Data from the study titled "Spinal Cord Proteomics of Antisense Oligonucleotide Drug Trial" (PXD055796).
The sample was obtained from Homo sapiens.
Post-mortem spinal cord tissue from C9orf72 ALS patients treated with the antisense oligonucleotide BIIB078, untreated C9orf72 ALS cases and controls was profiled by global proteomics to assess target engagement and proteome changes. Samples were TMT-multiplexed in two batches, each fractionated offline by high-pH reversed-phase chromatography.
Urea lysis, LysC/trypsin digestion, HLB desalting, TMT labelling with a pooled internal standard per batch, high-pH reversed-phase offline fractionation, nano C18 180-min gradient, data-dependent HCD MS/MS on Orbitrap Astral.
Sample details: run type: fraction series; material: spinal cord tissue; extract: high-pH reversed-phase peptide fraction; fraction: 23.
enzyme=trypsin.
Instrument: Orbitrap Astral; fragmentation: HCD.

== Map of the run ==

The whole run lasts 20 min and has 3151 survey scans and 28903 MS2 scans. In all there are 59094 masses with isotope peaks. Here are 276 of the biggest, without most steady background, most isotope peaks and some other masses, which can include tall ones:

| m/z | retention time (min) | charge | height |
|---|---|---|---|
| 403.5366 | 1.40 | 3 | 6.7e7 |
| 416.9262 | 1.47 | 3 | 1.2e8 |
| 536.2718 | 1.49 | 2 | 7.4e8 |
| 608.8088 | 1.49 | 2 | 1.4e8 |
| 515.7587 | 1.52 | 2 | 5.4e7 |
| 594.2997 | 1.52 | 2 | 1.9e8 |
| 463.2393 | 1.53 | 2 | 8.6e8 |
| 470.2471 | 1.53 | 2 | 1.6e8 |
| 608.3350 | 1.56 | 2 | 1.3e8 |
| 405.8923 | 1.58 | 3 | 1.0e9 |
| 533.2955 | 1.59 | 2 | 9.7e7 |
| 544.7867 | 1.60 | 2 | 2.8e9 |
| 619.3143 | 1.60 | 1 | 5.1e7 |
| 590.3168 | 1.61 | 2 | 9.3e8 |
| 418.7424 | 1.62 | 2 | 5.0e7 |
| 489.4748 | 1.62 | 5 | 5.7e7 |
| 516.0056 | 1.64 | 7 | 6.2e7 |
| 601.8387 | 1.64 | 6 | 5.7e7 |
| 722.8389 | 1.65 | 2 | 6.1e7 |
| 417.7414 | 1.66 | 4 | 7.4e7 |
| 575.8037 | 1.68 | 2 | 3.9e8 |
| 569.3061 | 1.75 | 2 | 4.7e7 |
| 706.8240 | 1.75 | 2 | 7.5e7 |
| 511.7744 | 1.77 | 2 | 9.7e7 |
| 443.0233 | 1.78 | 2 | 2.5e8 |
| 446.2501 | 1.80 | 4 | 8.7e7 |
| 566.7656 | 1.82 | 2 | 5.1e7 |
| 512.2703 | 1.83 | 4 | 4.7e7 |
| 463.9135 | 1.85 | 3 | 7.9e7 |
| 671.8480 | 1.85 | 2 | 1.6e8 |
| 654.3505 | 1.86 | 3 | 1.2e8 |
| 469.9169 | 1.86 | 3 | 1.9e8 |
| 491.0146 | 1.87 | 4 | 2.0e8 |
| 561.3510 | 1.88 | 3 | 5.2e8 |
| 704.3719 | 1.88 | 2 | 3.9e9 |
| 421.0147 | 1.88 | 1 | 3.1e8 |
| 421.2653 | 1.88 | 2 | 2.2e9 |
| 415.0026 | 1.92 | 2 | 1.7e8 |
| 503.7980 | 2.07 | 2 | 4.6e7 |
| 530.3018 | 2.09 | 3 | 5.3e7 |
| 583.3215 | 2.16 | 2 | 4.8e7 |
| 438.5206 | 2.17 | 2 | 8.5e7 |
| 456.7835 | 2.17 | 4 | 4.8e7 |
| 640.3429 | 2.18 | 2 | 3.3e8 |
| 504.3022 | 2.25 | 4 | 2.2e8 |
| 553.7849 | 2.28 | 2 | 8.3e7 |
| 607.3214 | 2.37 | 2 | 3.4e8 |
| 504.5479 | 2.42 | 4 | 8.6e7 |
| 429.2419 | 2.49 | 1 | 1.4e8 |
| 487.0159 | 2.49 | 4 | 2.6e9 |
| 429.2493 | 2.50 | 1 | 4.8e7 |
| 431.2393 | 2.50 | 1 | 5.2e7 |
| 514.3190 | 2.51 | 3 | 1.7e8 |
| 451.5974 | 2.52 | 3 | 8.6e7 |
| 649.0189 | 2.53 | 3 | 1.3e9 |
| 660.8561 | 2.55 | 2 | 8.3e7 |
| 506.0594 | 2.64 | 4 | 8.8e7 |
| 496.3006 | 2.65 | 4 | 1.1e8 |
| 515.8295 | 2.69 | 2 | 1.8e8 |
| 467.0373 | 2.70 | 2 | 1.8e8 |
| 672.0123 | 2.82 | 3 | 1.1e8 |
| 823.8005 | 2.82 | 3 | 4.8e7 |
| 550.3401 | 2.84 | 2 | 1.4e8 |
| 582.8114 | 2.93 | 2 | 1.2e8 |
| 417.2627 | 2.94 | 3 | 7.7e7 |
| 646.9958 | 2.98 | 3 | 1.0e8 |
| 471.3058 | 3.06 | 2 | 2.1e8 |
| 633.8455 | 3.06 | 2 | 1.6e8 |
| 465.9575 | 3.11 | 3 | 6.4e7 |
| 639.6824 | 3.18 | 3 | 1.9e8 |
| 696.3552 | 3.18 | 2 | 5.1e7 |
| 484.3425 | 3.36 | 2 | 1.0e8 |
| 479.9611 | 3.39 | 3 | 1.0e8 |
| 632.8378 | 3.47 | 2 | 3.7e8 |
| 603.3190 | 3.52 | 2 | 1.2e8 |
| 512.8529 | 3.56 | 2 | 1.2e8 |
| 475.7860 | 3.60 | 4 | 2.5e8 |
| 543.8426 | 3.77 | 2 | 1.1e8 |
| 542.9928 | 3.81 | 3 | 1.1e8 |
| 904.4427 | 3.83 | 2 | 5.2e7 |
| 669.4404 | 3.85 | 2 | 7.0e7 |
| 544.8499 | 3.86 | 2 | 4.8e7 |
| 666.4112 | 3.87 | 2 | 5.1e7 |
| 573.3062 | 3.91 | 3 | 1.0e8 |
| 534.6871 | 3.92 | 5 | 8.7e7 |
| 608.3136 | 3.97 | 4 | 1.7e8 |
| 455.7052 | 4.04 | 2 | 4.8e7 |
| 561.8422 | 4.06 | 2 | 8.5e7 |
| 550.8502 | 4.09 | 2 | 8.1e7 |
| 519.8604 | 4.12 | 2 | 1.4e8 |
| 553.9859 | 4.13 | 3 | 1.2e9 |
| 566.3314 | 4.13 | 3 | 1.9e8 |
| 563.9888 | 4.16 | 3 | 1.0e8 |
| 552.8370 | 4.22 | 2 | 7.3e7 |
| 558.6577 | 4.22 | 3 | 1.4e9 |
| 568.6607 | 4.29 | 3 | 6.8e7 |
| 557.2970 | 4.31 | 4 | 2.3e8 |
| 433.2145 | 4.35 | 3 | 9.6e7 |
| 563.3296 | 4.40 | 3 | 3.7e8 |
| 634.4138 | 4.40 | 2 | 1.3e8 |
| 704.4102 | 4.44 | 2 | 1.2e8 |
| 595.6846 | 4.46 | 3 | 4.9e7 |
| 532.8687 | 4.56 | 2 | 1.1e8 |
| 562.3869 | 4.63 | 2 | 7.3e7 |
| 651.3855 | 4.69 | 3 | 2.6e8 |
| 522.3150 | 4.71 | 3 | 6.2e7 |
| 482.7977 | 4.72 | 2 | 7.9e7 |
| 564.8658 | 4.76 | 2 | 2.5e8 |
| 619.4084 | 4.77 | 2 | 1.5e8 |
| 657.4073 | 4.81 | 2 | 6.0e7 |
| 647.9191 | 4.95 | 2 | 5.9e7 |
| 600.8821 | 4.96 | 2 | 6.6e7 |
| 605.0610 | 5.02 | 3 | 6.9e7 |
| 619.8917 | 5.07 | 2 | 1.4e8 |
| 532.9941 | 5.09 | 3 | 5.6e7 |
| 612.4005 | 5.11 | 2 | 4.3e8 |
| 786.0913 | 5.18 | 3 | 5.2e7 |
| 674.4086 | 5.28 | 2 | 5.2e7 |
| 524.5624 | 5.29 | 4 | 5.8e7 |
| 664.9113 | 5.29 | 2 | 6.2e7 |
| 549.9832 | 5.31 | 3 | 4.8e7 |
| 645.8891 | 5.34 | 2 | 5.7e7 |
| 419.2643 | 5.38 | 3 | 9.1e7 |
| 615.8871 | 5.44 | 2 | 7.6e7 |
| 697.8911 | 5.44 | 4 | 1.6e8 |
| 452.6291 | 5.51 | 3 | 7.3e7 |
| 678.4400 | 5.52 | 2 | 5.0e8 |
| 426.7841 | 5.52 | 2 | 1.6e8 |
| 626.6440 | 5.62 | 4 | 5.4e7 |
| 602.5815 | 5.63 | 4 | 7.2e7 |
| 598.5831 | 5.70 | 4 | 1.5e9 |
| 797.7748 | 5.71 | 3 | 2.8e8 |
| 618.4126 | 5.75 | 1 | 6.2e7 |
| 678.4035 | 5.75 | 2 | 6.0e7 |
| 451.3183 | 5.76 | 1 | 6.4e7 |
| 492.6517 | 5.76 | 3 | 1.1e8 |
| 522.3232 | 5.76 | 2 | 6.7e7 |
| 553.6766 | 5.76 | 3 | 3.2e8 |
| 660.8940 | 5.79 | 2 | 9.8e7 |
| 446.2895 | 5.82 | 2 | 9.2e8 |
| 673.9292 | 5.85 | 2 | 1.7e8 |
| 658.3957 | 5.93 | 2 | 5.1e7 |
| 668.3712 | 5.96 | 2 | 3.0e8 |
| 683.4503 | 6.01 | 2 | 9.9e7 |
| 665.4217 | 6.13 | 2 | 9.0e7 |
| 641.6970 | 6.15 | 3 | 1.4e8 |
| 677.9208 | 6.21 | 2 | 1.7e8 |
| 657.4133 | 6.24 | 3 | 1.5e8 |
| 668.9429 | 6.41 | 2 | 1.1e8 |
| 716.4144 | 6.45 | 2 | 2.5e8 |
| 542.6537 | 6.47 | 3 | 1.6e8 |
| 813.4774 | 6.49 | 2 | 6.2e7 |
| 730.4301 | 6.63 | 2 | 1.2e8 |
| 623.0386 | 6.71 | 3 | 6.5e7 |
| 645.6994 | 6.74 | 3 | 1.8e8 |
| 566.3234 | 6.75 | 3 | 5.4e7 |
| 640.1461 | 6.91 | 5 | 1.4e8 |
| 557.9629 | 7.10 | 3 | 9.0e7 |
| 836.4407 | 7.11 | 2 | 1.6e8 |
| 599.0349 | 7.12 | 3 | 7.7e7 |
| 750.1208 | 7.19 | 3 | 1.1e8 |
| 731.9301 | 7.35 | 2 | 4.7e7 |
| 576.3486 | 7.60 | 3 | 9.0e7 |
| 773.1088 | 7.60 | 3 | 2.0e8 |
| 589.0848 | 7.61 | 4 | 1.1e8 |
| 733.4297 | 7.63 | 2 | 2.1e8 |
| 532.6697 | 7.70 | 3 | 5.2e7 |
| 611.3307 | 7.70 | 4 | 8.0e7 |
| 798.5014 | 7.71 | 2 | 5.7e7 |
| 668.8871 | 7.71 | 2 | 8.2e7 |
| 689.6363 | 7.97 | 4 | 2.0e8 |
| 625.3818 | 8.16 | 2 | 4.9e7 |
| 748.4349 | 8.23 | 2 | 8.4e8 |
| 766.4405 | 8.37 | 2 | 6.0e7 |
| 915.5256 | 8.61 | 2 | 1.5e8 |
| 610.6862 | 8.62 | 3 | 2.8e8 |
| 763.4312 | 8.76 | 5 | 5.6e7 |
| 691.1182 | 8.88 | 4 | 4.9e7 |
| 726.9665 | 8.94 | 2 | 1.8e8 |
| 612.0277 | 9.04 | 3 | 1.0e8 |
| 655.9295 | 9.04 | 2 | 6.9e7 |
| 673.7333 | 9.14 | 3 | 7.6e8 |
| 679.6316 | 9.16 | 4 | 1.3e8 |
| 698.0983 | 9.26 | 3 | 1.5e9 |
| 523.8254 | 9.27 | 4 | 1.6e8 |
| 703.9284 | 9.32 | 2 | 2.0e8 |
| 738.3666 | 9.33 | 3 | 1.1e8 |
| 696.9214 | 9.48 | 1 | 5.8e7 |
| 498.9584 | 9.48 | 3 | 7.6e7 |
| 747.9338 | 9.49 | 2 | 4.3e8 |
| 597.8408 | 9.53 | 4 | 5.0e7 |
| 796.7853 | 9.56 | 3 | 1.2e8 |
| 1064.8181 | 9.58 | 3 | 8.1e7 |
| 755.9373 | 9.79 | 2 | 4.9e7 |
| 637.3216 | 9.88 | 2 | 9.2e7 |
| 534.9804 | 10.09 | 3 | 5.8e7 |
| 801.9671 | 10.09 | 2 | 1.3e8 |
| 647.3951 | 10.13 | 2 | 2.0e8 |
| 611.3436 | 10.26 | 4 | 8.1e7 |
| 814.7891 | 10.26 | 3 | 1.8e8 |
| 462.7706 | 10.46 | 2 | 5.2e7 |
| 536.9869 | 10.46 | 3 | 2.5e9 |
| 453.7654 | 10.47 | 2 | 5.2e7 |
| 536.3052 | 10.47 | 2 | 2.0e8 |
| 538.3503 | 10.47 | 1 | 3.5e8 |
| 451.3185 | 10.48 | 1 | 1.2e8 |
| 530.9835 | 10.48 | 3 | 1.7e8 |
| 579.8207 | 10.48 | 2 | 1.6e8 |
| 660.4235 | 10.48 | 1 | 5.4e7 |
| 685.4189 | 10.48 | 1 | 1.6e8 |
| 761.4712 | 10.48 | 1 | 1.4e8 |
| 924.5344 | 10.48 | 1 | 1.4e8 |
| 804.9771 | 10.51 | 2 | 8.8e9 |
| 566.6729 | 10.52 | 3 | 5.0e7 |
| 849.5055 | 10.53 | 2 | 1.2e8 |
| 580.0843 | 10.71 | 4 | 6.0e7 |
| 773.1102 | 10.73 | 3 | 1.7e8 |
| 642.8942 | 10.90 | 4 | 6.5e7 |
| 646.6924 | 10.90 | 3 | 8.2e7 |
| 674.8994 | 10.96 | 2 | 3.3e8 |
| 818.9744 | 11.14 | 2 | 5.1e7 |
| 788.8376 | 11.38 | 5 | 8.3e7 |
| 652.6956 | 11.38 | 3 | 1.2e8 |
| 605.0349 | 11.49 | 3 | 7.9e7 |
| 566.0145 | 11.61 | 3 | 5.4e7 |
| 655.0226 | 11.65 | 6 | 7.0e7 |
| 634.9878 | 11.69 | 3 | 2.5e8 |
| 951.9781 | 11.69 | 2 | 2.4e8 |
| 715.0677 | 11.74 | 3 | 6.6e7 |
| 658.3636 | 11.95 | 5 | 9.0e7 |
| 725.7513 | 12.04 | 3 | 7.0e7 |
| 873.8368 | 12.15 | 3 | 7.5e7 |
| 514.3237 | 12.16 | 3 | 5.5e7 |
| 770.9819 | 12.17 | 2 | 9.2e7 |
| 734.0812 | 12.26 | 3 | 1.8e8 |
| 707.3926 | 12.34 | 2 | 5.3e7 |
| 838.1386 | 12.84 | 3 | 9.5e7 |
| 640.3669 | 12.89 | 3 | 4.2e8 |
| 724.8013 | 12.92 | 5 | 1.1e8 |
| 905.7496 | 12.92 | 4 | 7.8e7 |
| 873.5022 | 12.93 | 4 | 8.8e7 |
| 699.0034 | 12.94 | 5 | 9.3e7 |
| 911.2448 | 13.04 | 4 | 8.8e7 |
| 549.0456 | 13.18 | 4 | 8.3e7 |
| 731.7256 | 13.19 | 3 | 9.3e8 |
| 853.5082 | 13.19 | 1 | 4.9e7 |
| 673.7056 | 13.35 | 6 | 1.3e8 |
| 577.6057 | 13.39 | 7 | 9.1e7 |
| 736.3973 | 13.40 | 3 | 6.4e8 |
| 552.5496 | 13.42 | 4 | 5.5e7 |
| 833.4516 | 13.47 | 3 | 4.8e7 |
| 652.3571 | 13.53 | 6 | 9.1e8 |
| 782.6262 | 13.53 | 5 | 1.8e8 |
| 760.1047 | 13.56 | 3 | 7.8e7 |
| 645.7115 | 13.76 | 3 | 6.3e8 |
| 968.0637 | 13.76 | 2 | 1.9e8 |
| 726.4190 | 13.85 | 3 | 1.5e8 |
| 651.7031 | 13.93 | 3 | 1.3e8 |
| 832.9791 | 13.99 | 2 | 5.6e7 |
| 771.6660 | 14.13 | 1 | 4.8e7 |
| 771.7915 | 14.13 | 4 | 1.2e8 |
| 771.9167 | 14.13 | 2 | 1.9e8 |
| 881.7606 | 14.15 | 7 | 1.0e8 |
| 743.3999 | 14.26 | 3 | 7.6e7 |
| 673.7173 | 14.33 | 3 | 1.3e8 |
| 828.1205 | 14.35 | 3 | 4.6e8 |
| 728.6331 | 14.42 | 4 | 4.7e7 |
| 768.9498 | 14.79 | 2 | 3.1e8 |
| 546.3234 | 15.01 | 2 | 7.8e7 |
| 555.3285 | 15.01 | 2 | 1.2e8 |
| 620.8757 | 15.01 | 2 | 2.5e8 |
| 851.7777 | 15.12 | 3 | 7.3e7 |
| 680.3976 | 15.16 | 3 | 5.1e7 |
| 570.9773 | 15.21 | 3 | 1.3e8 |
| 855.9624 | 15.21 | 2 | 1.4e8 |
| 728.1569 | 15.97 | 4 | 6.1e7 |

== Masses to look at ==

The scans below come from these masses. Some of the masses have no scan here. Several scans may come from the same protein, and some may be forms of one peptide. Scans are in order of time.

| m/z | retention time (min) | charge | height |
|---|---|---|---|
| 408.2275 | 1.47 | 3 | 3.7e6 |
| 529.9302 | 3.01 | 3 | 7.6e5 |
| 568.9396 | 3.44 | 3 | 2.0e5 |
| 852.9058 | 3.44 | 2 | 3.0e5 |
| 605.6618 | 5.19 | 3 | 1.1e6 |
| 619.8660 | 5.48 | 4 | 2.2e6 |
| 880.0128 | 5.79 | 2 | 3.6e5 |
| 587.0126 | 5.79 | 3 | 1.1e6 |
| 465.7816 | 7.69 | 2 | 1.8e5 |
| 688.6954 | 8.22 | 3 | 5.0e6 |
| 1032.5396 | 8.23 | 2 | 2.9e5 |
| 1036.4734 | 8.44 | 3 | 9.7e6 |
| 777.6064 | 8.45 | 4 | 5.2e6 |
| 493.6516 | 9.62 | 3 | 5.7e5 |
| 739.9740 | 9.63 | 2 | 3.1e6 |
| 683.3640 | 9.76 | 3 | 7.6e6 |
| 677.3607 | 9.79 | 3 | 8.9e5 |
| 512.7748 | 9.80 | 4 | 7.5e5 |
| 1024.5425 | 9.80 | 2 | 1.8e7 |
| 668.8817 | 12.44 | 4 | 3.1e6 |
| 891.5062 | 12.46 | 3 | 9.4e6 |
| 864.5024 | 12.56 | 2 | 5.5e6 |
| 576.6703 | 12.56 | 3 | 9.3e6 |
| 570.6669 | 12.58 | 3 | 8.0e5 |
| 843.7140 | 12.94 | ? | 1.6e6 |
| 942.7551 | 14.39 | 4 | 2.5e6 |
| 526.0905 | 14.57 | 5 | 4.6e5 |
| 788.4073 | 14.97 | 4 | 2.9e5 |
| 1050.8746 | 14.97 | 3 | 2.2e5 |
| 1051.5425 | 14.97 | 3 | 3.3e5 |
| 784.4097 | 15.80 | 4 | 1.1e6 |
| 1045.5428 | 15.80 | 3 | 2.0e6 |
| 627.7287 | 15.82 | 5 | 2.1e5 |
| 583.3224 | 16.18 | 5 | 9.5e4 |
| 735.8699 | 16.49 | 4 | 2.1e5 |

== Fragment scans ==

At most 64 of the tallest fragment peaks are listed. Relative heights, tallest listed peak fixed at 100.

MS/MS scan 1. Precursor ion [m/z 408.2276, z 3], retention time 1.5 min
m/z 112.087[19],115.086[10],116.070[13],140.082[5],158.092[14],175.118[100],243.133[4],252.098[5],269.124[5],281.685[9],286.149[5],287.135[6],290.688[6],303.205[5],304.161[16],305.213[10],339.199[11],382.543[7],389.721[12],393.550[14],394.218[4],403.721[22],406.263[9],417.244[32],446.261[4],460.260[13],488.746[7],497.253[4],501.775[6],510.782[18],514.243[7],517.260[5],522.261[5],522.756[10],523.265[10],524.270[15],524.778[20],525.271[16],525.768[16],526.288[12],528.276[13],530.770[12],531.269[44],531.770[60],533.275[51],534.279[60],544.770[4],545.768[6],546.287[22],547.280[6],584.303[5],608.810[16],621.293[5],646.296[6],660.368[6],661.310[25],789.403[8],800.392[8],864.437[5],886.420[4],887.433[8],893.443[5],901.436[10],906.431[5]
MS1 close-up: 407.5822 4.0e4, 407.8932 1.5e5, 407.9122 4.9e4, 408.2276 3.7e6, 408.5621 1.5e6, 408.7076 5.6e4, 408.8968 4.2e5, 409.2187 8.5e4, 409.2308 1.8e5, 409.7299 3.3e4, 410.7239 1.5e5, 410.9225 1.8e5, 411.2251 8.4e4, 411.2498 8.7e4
Top hit: [+304.2071]-TRDELER
Confidence: high
Peak labels: 175.12: y1; 304.16: y2; 417.24: y3; 546.29: y4; 661.31: y5; 406.26: b1; 281.69: b2(2+); 339.20: b3(2+); 403.72: b4(2+); 460.26: b5(2+); 524.78: b6(2+); 158.09: y1-NH3; 286.15: y2-H2O; 287.14: y2-NH3; 528.28: y4-H2O; 800.39: y6-NH3; 660.37: b3-NH3; 789.40: b4-NH3; 112.09: Imm-R-NH3; 305.21: cleaved tag

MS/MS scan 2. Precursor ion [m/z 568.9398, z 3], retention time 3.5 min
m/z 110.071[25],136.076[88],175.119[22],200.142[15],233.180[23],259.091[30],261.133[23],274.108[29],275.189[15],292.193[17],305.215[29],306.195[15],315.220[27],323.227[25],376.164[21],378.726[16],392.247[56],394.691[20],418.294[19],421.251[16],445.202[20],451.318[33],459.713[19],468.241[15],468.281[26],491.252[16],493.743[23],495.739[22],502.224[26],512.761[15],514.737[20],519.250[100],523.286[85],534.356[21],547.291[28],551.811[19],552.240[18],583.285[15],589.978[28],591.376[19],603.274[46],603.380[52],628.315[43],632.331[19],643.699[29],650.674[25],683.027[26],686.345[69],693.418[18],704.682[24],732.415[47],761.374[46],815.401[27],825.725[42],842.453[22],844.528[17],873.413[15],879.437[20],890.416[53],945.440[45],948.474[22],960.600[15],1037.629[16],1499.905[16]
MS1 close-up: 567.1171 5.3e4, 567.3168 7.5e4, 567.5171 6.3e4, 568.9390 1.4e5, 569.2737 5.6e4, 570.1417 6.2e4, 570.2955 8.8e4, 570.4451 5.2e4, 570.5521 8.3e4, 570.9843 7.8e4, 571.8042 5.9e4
Top hit: [+304.2071]-SMYEEEINETR
Confidence: high
Peak labels: 175.12: y1; 519.25: y4; 632.33: y5; 761.37: y6; 890.42: y7; 392.25: b1; 523.29: b2; 686.35: b3; 815.40: b4; 502.22: y4-NH3; 136.08: Imm-Y; 305.22: cleaved tag

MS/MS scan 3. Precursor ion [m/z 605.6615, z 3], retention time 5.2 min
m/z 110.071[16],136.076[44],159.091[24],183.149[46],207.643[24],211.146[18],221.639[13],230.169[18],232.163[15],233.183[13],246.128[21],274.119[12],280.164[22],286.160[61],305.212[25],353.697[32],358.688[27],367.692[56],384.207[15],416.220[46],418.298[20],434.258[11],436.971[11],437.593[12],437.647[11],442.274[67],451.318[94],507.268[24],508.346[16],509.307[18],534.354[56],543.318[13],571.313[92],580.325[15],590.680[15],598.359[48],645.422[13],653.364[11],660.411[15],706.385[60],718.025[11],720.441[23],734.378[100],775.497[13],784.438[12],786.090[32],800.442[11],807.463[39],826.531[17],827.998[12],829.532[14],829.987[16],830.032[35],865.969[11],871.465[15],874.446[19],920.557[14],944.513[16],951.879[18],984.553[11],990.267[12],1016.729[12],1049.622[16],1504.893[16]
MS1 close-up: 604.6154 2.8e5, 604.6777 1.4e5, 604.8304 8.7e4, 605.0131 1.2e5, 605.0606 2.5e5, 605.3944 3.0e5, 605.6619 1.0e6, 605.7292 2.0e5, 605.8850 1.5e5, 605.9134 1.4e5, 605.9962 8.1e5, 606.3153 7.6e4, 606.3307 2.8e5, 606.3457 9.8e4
Top hit: [+304.2071]-HEYPLSWM[+15.9949]K[+304.2071]
Confidence: high
Peak labels: 451.32: y1; 598.36: y2; 784.44: y3; 871.47: y4; 984.55: y5; 442.27: b1; 221.64: b1(2+); 571.31: b2; 286.16: b2(2+); 734.38: b3; 367.69: b3(2+); 416.22: b4(2+); 944.51: b5; 534.35: y2-CH4SO; 384.21: y3-NH3(2+); 807.46: y4-CH4SO; 920.56: y5-CH4SO; 358.69: b3-H2O(2+); 507.27: b6-H2O(2+); 543.32: a2; 706.39: a3; 274.12: SW internal; 110.07: Imm-H; 136.08: Imm-Y; 159.09: Imm-W; 305.21: cleaved tag

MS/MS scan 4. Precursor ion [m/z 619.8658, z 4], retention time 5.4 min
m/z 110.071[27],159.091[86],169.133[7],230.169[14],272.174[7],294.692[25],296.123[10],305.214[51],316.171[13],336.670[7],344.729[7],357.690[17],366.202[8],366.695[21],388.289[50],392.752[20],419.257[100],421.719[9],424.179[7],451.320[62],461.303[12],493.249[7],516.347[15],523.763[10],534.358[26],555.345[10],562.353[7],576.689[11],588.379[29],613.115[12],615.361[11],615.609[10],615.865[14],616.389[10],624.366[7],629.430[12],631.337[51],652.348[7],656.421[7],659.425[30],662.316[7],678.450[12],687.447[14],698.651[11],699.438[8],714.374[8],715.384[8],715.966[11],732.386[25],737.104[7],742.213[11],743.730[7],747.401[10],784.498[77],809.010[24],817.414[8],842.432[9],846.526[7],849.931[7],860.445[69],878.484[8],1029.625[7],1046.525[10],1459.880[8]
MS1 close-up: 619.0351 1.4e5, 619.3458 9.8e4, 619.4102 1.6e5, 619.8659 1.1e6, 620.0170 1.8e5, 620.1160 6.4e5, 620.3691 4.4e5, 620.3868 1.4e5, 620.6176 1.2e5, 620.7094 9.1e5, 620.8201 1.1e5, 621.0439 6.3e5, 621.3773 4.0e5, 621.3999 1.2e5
Top hit: [+304.2071]-NPDTQWITK[+304.2071]PVHK[+304.2071]
Confidence: high
Peak labels: 451.32: y1; 588.38: y2; 294.69: y2(2+); 687.45: y3; 784.50: y4; 392.75: y4(2+); 659.43: y6(2+); 715.97: y7(2+); 809.01: y8(2+); 419.26: b1; 631.34: b3; 732.39: b4; 860.45: b5; 1046.53: b6; 714.37: b4-H2O; 842.43: b5-H2O; 615.36: precursor-H2O(4+); 615.61: precursor-NH3(4+); 516.35: TK[+304.2071]-H2O internal; 534.36: TK[+304.2071] internal; 629.43: K[+304.2071]PV internal; 110.07: Imm-H; 159.09: Imm-W; 305.21: cleaved tag; 615.87: precursor-NH3(4+) isotope

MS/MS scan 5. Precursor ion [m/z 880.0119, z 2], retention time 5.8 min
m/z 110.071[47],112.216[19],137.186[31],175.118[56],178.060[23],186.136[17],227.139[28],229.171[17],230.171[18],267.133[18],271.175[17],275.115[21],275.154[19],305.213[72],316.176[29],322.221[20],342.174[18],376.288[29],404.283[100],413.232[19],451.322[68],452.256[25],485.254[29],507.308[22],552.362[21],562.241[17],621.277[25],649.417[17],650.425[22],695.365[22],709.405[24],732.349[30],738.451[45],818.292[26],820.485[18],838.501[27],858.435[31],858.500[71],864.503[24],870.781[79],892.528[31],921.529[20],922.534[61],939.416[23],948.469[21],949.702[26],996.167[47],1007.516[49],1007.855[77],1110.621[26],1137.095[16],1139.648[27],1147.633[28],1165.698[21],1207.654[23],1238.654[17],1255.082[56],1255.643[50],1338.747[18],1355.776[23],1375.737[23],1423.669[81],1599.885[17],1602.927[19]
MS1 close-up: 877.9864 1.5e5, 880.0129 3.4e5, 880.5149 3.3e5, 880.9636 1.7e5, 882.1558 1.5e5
Top hit: [+304.2071]-VVFSTGPQSTK[+304.2071]
Confidence: high
Peak labels: 451.32: y1; 552.36: y2; 864.50: y5; 921.53: y6; 404.28: b1; 650.43: b3; 838.50: b5; 1207.65: b9; 452.26: y6-H2O(2+); 1238.65: y9-H2O; 1338.75: y10-NH3; 820.49: b5-H2O; 376.29: a1; 305.21: cleaved tag

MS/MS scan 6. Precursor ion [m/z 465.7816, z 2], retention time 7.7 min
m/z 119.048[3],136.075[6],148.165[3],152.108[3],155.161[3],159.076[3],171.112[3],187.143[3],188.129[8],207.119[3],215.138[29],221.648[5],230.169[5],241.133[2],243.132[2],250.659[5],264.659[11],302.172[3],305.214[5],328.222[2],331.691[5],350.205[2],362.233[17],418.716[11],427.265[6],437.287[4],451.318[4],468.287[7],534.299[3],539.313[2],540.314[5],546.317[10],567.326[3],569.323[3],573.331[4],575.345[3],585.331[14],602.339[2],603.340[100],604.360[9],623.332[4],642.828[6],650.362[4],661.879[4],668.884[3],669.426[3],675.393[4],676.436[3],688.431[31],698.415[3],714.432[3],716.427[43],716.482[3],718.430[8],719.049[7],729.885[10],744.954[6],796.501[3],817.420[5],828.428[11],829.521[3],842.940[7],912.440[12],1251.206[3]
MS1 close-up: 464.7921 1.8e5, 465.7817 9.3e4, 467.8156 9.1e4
Top hit: [+304.2071]-GLGPVPS
Confidence: medium
Peak labels: 302.17: y3; 569.32: y6; 362.23: b1; 305.21: cleaved tag

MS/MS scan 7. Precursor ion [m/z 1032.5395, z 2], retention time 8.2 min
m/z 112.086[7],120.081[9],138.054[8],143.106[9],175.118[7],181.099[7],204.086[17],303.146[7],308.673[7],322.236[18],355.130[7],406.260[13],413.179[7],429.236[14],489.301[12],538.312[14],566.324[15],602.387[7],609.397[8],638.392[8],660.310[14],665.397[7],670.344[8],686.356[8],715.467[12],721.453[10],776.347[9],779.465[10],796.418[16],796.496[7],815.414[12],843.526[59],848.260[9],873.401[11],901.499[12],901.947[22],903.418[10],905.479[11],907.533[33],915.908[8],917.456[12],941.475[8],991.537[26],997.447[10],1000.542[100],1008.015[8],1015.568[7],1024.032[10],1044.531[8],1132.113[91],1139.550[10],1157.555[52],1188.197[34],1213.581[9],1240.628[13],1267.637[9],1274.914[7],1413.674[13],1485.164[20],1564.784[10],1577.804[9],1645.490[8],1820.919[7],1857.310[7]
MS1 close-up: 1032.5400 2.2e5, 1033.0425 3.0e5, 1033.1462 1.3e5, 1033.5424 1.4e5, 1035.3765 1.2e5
Top hit: [+304.2071]-TM[+15.9949]LLQPAGSLGSYSYR
Confidence: fairly high
Peak labels: 175.12: y1; 1157.56: y11; 406.26: b1; 779.47: b4; 907.53: b5; 1139.55: y11-H2O; 489.30: b2-CH4SO; 715.47: b4-CH4SO; 843.53: b5-CH4SO; 638.39: a3; 1000.54: precursor-CH4SO(2+); 1024.03: precursor-NH3(2+); 112.09: Imm-R-NH3

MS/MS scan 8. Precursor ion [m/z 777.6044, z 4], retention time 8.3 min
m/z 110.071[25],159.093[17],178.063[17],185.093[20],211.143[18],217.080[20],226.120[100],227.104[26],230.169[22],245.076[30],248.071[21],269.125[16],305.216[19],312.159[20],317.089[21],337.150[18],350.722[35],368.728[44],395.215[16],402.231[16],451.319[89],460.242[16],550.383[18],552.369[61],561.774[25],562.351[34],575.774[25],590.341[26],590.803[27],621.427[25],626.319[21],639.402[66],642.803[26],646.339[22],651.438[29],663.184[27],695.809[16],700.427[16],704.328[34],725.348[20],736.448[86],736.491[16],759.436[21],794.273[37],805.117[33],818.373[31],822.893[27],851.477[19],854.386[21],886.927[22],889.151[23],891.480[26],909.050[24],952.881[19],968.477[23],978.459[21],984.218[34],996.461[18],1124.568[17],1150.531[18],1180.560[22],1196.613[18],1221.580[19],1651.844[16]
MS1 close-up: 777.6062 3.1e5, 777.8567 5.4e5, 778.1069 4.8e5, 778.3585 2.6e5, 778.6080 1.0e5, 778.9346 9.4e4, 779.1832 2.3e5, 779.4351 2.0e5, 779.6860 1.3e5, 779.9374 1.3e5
Top hit: [+42.0106]-AEPQPPSGGLTDEAALSC[+57.0215]C[+57.0215]SDADPSTK[+304.2071]
Confidence: fairly high
Peak labels: 451.32: y1; 552.37: y2; 639.40: y3; 736.45: y4; 368.73: y4(2+); 851.48: y5; 1124.57: y8; 642.80: y9(2+); 822.89: y12(2+); 312.16: a3; 305.22: cleaved tag

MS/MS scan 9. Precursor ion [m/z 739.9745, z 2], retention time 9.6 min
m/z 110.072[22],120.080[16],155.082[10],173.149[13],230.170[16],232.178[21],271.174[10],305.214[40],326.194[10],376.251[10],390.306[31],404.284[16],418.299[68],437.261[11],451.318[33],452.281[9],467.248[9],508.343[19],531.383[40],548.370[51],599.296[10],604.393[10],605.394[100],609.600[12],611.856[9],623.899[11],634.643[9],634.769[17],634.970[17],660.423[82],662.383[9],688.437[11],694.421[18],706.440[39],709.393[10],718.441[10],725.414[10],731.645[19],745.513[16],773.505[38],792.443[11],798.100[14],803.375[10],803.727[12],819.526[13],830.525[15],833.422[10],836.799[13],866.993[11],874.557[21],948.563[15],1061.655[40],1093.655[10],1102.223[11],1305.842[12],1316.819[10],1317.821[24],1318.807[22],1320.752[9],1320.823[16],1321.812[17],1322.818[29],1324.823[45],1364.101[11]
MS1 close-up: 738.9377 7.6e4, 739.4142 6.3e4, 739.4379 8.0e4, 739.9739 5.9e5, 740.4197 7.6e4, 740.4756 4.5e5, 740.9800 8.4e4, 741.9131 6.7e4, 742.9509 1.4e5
Top hit: [+304.2071]-LLELTGPK[+304.2071]
Confidence: high
Peak labels: 451.32: y1; 548.37: y2; 605.39: y3; 706.44: y4; 819.53: y5; 948.56: y6; 1061.66: y7; 418.30: b1; 531.38: b2; 660.42: b3; 773.51: b4; 874.56: b5; 688.44: y4-H2O; 390.31: a1; 745.51: a4; 155.08: GP internal; 305.21: cleaved tag

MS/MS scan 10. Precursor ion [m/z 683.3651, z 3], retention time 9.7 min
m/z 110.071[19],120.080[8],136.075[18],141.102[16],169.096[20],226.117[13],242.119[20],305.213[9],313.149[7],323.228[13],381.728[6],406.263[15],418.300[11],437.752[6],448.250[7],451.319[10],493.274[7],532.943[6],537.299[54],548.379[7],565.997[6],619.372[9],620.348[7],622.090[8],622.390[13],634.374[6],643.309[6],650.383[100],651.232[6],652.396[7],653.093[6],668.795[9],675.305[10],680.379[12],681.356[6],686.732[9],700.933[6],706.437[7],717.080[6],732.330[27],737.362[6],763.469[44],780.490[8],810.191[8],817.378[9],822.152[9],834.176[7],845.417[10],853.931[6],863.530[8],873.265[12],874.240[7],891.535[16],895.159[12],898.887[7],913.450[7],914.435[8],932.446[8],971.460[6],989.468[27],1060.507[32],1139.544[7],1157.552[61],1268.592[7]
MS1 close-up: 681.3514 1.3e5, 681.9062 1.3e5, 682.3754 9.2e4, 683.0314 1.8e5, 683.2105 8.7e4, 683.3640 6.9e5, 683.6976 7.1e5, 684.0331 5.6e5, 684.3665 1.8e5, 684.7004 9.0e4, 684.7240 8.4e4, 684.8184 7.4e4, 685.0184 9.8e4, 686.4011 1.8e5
Relative to scan 7, this peptide measures about 15.99 Da lighter. Shared peaks include that scan's b1 and y11. Moved by the same mass: scan 7's b4 to 763.47, b5 to 891.54.
Top hit: [+304.2071]-TMLLQPAGSLGSYSYR
Confidence: high
Peak labels: 675.31: y5; 732.33: y6; 845.42: y7; 932.45: y8; 989.47: y9; 1060.51: y10; 1157.55: y11; 643.31: y12(2+); 406.26: b1; 537.30: b2; 650.38: b3; 763.47: b4; 891.54: b5; 914.44: y8-H2O; 971.46: y9-H2O; 1139.54: y11-H2O; 1268.59: y12-NH3; 622.39: a3; 863.53: a5; 141.10: PA-CO internal; 169.10: PA internal; 226.12: QP internal; 313.15: PAGS internal; 136.08: Imm-Y; 305.21: cleaved tag

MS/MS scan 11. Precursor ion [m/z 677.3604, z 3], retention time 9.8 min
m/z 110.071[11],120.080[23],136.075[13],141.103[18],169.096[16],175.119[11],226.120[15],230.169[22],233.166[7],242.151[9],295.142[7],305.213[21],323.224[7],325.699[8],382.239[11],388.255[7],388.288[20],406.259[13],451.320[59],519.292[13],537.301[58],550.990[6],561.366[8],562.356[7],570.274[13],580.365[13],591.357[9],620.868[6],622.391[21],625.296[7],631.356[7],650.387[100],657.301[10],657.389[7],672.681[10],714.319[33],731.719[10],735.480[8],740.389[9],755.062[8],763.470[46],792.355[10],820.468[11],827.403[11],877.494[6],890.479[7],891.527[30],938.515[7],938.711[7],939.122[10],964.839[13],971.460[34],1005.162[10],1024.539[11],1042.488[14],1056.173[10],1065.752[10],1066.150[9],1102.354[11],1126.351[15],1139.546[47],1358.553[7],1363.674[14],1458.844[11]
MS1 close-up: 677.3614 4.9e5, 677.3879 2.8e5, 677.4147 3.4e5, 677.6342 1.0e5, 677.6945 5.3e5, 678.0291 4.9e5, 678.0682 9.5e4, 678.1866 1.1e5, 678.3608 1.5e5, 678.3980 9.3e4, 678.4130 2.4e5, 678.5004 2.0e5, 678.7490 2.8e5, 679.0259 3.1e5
Against scan 10, the neutral mass is about 18.01 Da lighter. Recurring here: scan 10's b1, b2, b3, b4 and b5. Moved by the same mass: scan 10's y5 to 657.30, y6 to 714.32, y7 to 827.40, y9 to 971.46, y10 to 1042.49.
Top hit: [+304.2071]-TMLLQPAGSLGS[-18.0106]YSYR
Confidence: low
Also possible: [+304.2071]-TMLLQPAGSLGSYS[-18.0106]YR [very low]
Peak labels (first sequence): 175.12: y1; 657.30: y5; 714.32: y6; 827.40: y7; 971.46: y9; 1042.49: y10; 1139.55: y11; 570.27: y11(2+); 406.26: b1; 537.30: b2; 650.39: b3; 763.47: b4; 891.53: b5; 625.30: y12-H2O(2+); 1363.67: y13-NH3; 519.29: b2-H2O; 622.39: a3; 141.10: PA-CO internal; 169.10: PA internal; 226.12: QP internal; 242.15: LQ internal; 136.08: Imm-Y; 305.21: cleaved tag

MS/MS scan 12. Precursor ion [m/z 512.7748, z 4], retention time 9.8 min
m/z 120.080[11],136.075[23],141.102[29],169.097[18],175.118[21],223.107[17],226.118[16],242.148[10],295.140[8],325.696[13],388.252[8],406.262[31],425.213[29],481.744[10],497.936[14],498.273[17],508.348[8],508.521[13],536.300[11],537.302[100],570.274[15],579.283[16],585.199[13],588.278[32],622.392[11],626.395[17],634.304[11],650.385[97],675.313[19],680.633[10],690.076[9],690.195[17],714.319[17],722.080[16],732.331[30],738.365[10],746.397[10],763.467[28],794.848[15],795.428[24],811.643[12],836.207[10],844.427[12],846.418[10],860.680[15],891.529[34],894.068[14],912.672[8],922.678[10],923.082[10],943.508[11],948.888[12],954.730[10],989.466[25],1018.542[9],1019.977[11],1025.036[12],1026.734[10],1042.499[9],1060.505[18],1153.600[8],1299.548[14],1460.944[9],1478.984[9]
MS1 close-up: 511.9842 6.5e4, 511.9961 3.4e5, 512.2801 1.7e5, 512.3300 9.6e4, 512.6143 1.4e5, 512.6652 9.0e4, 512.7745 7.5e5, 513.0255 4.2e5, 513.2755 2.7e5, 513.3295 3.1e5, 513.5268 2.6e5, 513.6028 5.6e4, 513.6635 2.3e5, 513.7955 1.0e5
The same neutral mass as scan 10, in a different charge state and at about the same time. The peaks in common include scan 10's b2, b3, b4, b5, y5, y6, y9 and y10.
Top hit: [+304.2071]-TMLLQPAGSLGSYSYR
Confidence: high
Peak labels: 175.12: y1; 425.21: y3; 588.28: y4; 675.31: y5; 732.33: y6; 989.47: y9; 1060.51: y10; 579.28: y11(2+); 406.26: b1; 537.30: b2; 650.39: b3; 763.47: b4; 891.53: b5; 714.32: y6-H2O; 1042.50: y10-H2O; 634.30: y12-H2O(2+); 622.39: a3; 508.52: precursor-NH3(4+); 141.10: PA-CO internal; 169.10: PA internal; 226.12: QP internal; 242.15: LQ internal; 136.08: Imm-Y

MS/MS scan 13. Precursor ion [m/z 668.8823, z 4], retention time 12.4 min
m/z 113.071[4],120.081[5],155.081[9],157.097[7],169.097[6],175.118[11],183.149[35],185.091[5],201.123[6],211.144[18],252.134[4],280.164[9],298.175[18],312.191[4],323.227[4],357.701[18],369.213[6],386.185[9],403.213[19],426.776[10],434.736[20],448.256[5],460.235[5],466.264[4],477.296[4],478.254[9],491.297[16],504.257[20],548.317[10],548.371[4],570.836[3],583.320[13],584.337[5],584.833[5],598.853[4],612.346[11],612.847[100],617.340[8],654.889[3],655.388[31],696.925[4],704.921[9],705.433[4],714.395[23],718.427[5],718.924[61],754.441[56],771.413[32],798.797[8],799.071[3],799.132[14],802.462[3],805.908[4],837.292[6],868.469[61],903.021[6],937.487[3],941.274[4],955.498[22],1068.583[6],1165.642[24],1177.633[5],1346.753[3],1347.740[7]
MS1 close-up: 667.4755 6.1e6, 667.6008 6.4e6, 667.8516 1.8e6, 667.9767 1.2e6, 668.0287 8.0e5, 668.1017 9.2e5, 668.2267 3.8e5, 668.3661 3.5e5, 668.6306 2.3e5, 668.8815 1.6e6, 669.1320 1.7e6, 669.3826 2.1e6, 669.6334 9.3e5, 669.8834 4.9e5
Top hit: [+304.2071]-K[+304.2071]DEWGLVAPISPGPLTPMR
Confidence: high
Peak labels: 175.12: y1; 403.21: y3; 504.26: y4; 617.34: y5; 714.40: y6; 357.70: y6(2+); 771.41: y7; 868.47: y8; 434.74: y8(2+); 955.50: y9; 478.25: y9(2+); 1068.58: y10; 1165.64: y11; 583.32: y11(2+); 426.78: b2(2+); 491.30: b3(2+); 584.34: b4(2+); 612.85: b5(2+); 718.92: b7(2+); 754.44: b8(2+); 903.02: b11(2+); 386.19: y3-NH3; 937.49: y9-H2O; 155.08: PG internal; 157.10: SP-CO internal; 169.10: AP internal; 183.15: PI-CO internal; 185.09: SP internal; 201.12: IS internal; 211.14: PI internal; 252.13: PGP internal; 280.16: PIS-H2O internal; 298.18: PIS internal; 312.19: PLT internal; 369.21: APIS internal; 466.26: PGPLT internal; 584.83: b4(2+) isotope

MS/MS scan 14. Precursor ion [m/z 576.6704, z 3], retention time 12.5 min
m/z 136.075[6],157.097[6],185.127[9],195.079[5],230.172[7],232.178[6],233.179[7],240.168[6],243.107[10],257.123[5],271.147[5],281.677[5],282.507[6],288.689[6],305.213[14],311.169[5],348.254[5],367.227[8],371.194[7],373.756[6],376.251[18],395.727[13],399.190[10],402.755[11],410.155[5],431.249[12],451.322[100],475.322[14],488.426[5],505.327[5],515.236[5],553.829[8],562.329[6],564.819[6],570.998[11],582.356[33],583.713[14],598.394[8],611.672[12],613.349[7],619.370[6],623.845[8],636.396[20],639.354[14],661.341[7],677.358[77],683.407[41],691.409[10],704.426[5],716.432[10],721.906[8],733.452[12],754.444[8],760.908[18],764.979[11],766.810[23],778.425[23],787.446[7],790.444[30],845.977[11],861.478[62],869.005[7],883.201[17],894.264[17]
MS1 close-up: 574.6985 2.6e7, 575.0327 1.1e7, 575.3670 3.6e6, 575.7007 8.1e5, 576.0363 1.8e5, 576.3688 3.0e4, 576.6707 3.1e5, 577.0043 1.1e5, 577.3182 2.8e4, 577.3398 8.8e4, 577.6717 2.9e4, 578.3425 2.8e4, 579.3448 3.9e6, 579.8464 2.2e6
Top hit: [+304.2071]-AWDIAIATMK[+304.2071]
Confidence: high
Peak labels: 451.32: y1; 582.36: y2; 683.41: y3; 754.44: y4; 376.25: b1; 562.33: b2; 677.36: b3; 790.44: b4; 861.48: b5; 348.25: a1; 571.00: precursor-NH3(3+); 185.13: IA internal; 305.21: cleaved tag

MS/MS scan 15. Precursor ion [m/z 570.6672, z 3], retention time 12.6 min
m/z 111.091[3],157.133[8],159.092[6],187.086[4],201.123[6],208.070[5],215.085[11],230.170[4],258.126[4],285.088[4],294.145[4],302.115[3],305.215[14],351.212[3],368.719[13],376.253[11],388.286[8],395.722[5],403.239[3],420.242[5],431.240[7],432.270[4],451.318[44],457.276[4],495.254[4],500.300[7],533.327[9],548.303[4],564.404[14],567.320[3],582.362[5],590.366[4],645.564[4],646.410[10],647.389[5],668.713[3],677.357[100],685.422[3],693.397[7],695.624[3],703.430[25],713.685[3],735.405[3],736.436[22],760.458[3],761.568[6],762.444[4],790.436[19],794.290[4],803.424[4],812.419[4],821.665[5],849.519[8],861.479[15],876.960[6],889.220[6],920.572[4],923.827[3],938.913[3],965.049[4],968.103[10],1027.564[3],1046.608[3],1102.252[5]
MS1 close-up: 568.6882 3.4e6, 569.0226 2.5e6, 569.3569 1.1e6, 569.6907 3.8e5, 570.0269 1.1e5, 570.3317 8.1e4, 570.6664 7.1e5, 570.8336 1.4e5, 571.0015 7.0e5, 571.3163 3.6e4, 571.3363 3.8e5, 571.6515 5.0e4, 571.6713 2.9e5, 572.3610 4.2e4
Relative to scan 14, the neutral mass is about 18.01 Da lighter. Recurring here: that scan's b1, b3, b4, b5, y1 and y2. Moved by the same mass: that scan's y4 to 736.44.
Top hit: [+304.2071]-AWDIAIAT[-18.0106]MK[+304.2071]
Confidence: fairly high
Peak labels: 451.32: y1; 582.36: y2; 736.44: y4; 368.72: y4(2+); 849.52: y5; 920.57: y6; 376.25: b1; 677.36: b3; 790.44: b4; 861.48: b5; 647.39: y3-H2O; 762.44: a4; 215.09: T[-18.0106]M internal; 302.12: WD internal; 159.09: Imm-W; 305.22: cleaved tag

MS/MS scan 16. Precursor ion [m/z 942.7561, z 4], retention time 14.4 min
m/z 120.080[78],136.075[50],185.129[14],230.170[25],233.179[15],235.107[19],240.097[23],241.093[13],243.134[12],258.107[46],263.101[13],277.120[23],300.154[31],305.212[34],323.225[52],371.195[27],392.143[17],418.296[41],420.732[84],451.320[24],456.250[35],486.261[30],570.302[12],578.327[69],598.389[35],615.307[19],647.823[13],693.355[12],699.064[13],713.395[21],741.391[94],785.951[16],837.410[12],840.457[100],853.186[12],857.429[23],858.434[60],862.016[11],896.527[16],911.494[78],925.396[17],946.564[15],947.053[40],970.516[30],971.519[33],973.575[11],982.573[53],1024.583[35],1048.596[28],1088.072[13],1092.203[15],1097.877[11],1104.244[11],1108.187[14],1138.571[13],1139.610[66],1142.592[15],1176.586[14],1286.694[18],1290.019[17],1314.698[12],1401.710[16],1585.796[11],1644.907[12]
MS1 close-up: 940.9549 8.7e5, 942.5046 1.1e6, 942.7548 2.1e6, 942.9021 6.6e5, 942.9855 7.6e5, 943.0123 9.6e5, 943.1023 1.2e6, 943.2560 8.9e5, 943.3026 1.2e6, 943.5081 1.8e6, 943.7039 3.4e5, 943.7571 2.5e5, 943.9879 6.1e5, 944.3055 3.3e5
Top hit: no confident match

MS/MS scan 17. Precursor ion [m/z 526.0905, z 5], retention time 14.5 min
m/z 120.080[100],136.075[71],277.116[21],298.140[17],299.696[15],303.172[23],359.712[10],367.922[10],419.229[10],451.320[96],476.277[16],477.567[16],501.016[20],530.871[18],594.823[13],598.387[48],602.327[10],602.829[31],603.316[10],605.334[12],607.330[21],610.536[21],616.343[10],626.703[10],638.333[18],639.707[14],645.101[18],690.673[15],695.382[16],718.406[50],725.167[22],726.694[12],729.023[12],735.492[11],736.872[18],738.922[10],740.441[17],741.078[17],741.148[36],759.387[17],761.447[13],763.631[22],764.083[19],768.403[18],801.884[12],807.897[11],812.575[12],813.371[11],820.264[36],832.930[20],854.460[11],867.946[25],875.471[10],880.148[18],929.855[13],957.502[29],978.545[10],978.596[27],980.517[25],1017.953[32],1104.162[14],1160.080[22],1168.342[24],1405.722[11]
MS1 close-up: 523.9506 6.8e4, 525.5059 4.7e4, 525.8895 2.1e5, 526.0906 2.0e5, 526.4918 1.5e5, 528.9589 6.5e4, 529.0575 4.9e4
Top hit: [+304.2071]-YHLPYPEAIFEISYFK[+304.2071] via the M+1 peak
Confidence: high
Peak labels: 451.32: y1; 598.39: y2; 299.70: y2(2+); 761.45: y3; 605.33: b2; 303.17: b2(2+); 718.41: b3; 359.71: b3(2+); 978.55: b5; 602.83: b7(2+); 638.33: b8(2+); 768.40: b10(2+); 832.93: b11(2+); 298.14: PEA internal; 120.08: Imm-F; 136.08: Imm-Y

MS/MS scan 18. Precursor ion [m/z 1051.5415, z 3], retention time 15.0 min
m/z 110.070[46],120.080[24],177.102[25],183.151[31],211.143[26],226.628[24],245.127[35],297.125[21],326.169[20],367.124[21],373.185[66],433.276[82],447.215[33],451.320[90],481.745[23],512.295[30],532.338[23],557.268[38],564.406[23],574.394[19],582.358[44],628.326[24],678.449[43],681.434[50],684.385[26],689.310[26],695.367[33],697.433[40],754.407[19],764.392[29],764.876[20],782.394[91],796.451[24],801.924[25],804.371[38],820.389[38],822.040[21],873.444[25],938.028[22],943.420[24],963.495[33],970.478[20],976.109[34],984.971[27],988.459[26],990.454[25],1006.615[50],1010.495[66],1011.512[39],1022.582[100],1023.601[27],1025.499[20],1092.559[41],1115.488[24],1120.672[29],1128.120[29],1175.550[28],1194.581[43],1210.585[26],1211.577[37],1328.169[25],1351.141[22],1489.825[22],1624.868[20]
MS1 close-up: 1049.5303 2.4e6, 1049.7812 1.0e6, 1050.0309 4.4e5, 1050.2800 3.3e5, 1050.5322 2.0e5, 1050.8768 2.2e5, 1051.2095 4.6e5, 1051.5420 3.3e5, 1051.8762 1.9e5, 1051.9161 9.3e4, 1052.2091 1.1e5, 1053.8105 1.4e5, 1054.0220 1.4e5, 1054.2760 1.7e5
Top hit: [+304.2071]-QFDSPMPSPFQGGSFTLP[+15.9949]LDVMK[+304.2071] via the M+2 peak
Confidence: medium
Also possible: [+304.2071]-QFDSPMPSP[+15.9949]FQGGSFTLPLDVMK[+304.2071] via the M+2 peak [very low]
Peak labels (first sequence): 451.32: y1; 582.36: y2; 681.43: y3; 796.45: y4; 1022.58: y6; 433.28: b1; 695.37: b3; 782.39: b4; 1010.50: b6; 1194.58: b8; 1351.14: y22-NH3(2+); 764.39: b4-H2O; 754.41: a4; 373.19: PFQ internal; 557.27: PSPFQ internal; 120.08: Imm-F

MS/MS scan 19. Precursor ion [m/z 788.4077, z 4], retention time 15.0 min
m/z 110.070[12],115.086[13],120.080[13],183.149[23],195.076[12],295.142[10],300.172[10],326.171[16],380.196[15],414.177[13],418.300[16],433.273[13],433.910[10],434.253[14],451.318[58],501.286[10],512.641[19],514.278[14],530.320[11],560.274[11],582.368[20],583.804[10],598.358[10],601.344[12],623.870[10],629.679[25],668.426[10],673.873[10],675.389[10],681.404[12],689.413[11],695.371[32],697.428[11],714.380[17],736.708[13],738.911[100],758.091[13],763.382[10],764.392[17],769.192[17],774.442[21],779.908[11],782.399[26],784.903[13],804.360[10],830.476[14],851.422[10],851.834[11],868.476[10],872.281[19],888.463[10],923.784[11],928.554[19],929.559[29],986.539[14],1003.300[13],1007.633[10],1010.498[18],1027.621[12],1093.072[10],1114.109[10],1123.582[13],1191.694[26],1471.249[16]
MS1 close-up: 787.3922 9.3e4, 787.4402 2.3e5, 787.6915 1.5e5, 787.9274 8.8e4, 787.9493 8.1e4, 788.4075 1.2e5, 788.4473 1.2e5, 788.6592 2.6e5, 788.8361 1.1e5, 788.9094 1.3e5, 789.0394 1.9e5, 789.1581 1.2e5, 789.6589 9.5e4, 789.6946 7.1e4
Top hit: [+304.2071]-QFDSPMPSPFQGGSFTLPLDVM[+15.9949]K[+304.2071]
Confidence: fairly high
Peak labels: 451.32: y1; 598.36: y2; 697.43: y3; 433.27: b1; 695.37: b3; 782.40: b4; 1010.50: b6; 764.39: b4-H2O; 120.08: Imm-F

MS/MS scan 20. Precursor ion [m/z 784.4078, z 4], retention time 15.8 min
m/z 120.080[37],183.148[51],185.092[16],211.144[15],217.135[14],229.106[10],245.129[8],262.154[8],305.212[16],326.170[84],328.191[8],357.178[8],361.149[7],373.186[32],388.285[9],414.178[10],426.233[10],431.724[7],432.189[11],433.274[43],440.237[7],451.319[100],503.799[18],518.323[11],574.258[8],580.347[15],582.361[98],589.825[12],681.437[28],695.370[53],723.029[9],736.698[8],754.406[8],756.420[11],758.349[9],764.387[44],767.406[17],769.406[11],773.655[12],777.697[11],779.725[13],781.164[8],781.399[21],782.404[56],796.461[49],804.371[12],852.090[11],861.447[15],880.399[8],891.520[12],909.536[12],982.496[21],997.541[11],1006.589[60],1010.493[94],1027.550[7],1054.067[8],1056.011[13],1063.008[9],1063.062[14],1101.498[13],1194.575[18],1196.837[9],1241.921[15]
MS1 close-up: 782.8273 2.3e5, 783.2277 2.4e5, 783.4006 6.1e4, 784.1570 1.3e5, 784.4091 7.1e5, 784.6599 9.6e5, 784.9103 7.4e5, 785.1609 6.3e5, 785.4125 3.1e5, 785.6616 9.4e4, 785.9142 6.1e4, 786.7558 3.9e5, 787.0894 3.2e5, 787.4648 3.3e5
Against scan 19, the neutral mass is about 16.00 Da lighter. Recurring here: scan 19's b1, b3, b4, b6 and y1. Moved by the same mass: that scan's y2 to 582.36, y3 to 681.44.
Top hit: [+304.2071]-QFDSPMPSPFQGGSFTLPLDVMK[+304.2071]
Confidence: high
Peak labels: 451.32: y1; 582.36: y2; 681.44: y3; 796.46: y4; 909.54: y5; 1006.59: y6; 503.80: y6(2+); 756.42: y11(2+); 1063.06: y17(2+); 433.27: b1; 580.35: b2; 695.37: b3; 782.40: b4; 1010.49: b6; 1194.58: b8; 891.52: y5-H2O; 1054.07: y17-H2O(2+); 764.39: b4-H2O; 861.45: b5-H2O; 754.41: a4; 982.50: a6; 183.15: LP-CO internal; 185.09: SP internal; 211.14: LP internal; 217.14: PF-CO internal; 245.13: PF internal; 326.17: PLD internal; 373.19: PFQ internal; 574.26: PFQGGS internal; 120.08: Imm-F; 305.21: cleaved tag

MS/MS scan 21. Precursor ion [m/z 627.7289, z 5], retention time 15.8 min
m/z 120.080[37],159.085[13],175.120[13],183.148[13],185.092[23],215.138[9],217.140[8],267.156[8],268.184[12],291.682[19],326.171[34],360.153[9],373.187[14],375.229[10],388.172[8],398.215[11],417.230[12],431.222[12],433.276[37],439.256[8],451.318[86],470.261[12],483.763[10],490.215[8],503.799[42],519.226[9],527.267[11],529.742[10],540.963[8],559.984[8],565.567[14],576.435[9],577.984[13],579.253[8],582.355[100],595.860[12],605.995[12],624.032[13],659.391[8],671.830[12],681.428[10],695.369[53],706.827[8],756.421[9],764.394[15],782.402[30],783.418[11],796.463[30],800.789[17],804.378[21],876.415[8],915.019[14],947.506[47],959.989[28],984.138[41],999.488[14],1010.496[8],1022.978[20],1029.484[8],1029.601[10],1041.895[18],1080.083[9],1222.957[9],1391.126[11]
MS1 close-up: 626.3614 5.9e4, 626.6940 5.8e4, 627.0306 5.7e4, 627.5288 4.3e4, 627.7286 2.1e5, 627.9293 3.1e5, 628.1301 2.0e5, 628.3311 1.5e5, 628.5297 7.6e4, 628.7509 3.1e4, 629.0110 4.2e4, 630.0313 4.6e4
Same neutral mass as scan 20, in a different charge state and at about the same time. Shared peaks include that scan's b4, b6, y1, y2, y3, y4, y6(2+) and y11(2+).
Top hit: [+304.2071]-QFDSPMPSPFQGGSFTLPLDVMK[+304.2071]
Confidence: fairly high
Peak labels: 451.32: y1; 582.36: y2; 291.68: y2(2+); 681.43: y3; 796.46: y4; 503.80: y6(2+); 756.42: y11(2+); 433.28: b1; 695.37: b3; 782.40: b4; 1010.50: b6; 764.39: b4-H2O; 185.09: SP internal; 215.14: TL internal; 326.17: PLD internal; 373.19: PFQ internal; 439.26: LPLD internal; 120.08: Imm-F

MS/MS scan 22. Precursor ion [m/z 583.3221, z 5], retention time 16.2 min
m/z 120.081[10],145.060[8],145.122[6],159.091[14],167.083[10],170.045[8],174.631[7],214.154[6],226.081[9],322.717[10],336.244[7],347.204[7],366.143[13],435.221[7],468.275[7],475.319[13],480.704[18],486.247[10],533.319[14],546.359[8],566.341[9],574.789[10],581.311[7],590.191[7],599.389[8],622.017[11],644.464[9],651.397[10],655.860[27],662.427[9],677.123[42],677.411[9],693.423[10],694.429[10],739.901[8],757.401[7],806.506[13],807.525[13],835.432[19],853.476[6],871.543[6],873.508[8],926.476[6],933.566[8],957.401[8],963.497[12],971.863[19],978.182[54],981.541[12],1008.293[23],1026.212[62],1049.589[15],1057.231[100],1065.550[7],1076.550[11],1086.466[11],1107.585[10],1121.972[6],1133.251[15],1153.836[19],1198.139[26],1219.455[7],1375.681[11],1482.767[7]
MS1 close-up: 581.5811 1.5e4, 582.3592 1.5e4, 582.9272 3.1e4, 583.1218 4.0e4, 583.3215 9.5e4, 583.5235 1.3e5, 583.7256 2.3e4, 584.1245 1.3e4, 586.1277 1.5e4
Top hit: [+304.2071]-GLAFIQDPDGYWIEILNPNK[+304.2071] via the M+1 peak
Confidence: medium
Peak labels: 662.43: y3; 566.34: y7(2+); 475.32: b2; 546.36: b3; 693.42: b4; 806.51: b5; 1049.59: b7; 120.08: Imm-F; 159.09: Imm-W; 694.43: b4 isotope

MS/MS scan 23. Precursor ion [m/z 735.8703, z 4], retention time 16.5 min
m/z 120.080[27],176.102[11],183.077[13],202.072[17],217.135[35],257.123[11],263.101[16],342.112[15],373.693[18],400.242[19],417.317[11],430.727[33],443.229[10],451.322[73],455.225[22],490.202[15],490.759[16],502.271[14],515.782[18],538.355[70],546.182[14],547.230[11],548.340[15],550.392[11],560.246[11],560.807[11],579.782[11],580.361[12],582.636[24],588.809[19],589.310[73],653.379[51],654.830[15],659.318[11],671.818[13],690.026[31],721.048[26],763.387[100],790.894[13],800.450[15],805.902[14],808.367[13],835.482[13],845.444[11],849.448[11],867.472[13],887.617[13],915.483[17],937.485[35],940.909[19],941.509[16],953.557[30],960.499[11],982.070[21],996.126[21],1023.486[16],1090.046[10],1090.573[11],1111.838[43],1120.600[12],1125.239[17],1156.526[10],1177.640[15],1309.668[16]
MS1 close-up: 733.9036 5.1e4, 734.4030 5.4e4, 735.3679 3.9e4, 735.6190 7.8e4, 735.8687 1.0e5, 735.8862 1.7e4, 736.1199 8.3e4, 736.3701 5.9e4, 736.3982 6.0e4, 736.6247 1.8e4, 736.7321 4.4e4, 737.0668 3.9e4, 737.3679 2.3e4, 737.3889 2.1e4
Top hit: [+304.2071]-AGQSDPFLGMIMGLGGGMDFDSK[+304.2071] via the M+1 peak
Confidence: fairly high
Peak labels: 451.32: y1; 538.36: y2; 653.38: y3; 800.45: y4; 915.48: y5; 763.39: b5; 1120.60: b8; 1177.64: b9; 120.08: Imm-F

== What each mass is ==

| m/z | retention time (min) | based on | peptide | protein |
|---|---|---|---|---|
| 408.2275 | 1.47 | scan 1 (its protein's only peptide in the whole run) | [+304.2071]-TRDELER | NF2 (or a close relative) (rests on one peptide) |
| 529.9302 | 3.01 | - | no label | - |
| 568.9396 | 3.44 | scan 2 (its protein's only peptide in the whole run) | [+304.2071]-SMYEEEINETR | LMNB1 (rests on one peptide) |
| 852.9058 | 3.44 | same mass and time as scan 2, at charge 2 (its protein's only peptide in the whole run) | [+304.2071]-SMYEEEINETR | LMNB1 (rests on one peptide) |
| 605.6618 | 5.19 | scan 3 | [+304.2071]-HEYPLSWM[+15.9949]K[+304.2071] | SIRT2 |
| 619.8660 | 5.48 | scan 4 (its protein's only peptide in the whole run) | [+304.2071]-NPDTQWITK[+304.2071]PVHK[+304.2071] | RPL15 (rests on one peptide) |
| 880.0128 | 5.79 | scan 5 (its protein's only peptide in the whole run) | [+304.2071]-VVFSTGPQSTK[+304.2071] | PRMT3 (rests on one peptide) |
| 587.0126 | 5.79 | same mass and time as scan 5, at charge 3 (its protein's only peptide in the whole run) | [+304.2071]-VVFSTGPQSTK[+304.2071] | PRMT3 (rests on one peptide) |
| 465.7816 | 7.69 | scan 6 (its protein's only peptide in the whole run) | [+304.2071]-GLGPVPS (uncertain) | SCRIB, if the peptide is right (rests on one peptide) |
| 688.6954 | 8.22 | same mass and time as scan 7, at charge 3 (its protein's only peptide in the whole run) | [+304.2071]-TM[+15.9949]LLQPAGSLGSYSYR | PTGDS (rests on one peptide) |
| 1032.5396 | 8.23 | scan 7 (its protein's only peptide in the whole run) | [+304.2071]-TM[+15.9949]LLQPAGSLGSYSYR | PTGDS (rests on one peptide) |
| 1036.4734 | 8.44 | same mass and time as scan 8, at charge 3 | [+42.0106]-AEPQPPSGGLTDEAALSC[+57.0215]C[+57.0215]SDADPSTK[+304.2071] | GLO1 |
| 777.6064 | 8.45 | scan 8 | [+42.0106]-AEPQPPSGGLTDEAALSC[+57.0215]C[+57.0215]SDADPSTK[+304.2071] | GLO1 |
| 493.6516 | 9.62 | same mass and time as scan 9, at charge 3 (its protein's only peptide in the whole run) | [+304.2071]-LLELTGPK[+304.2071] | A1BG (rests on one peptide) |
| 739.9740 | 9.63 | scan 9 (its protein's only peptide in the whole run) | [+304.2071]-LLELTGPK[+304.2071] | A1BG (rests on one peptide) |
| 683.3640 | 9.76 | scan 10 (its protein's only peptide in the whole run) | [+304.2071]-TMLLQPAGSLGSYSYR | PTGDS (rests on one peptide) |
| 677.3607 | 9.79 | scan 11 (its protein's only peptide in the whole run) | [+304.2071]-TMLLQPAGSLGS[-18.0106]YSYR (site uncertain) | PTGDS (rests on one peptide) |
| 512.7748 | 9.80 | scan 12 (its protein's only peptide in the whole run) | [+304.2071]-TMLLQPAGSLGSYSYR | PTGDS (rests on one peptide) |
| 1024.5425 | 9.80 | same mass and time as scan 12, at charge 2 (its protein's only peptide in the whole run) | [+304.2071]-TMLLQPAGSLGSYSYR | PTGDS (rests on one peptide) |
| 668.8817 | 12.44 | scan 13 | [+304.2071]-K[+304.2071]DEWGLVAPISPGPLTPMR | MAP2 |
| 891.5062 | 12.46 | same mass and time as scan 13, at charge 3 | [+304.2071]-K[+304.2071]DEWGLVAPISPGPLTPMR | MAP2 |
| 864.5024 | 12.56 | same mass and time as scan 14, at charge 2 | [+304.2071]-AWDIAIATMK[+304.2071] | FKBP4 |
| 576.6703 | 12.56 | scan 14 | [+304.2071]-AWDIAIATMK[+304.2071] | FKBP4 |
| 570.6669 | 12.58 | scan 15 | [+304.2071]-AWDIAIAT[-18.0106]MK[+304.2071] | FKBP4 |
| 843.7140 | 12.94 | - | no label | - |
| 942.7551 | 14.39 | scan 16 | no label | - |
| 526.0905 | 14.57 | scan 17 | [+304.2071]-YHLPYPEAIFEISYFK[+304.2071] via the M+1 peak | SIRT2 |
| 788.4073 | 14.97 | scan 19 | [+304.2071]-QFDSPMPSPFQGGSFTLPLDVM[+15.9949]K[+304.2071] | MAP2 |
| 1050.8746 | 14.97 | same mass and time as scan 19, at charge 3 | [+304.2071]-QFDSPMPSPFQGGSFTLPLDVM[+15.9949]K[+304.2071] | MAP2 |
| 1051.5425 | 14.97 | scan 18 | [+304.2071]-QFDSPMPSPFQGGSFTLP[+15.9949]LDVMK[+304.2071] via the M+2 peak (site uncertain) | MAP2 |
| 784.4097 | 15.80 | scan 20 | [+304.2071]-QFDSPMPSPFQGGSFTLPLDVMK[+304.2071] | MAP2 |
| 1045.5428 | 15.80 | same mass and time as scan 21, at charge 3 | [+304.2071]-QFDSPMPSPFQGGSFTLPLDVMK[+304.2071] | MAP2 |
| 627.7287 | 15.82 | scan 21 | [+304.2071]-QFDSPMPSPFQGGSFTLPLDVMK[+304.2071] | MAP2 |
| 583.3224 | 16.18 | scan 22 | [+304.2071]-GLAFIQDPDGYWIEILNPNK[+304.2071] via the M+1 peak (uncertain) | GLO1, if the peptide is right |
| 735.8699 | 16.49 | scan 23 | [+304.2071]-AGQSDPFLGMIMGLGGGMDFDSK[+304.2071] via the M+1 peak | SIRT2 |

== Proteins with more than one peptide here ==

- Scans 3, 17 and 23: 3 peptides of NAD-dependent protein deacetylase sirtuin-2 (SIRT2, Q8IXJ6). These scans cover residues 110-125, 202-210 and 290-312 of its 389 residues.
- Scans 13, 18, 19, 20 and 21: 2 peptides of Microtubule-associated protein 2 (MAP2, P11137). These scans cover residues 275-293 and 308-330 of its 1827 residues.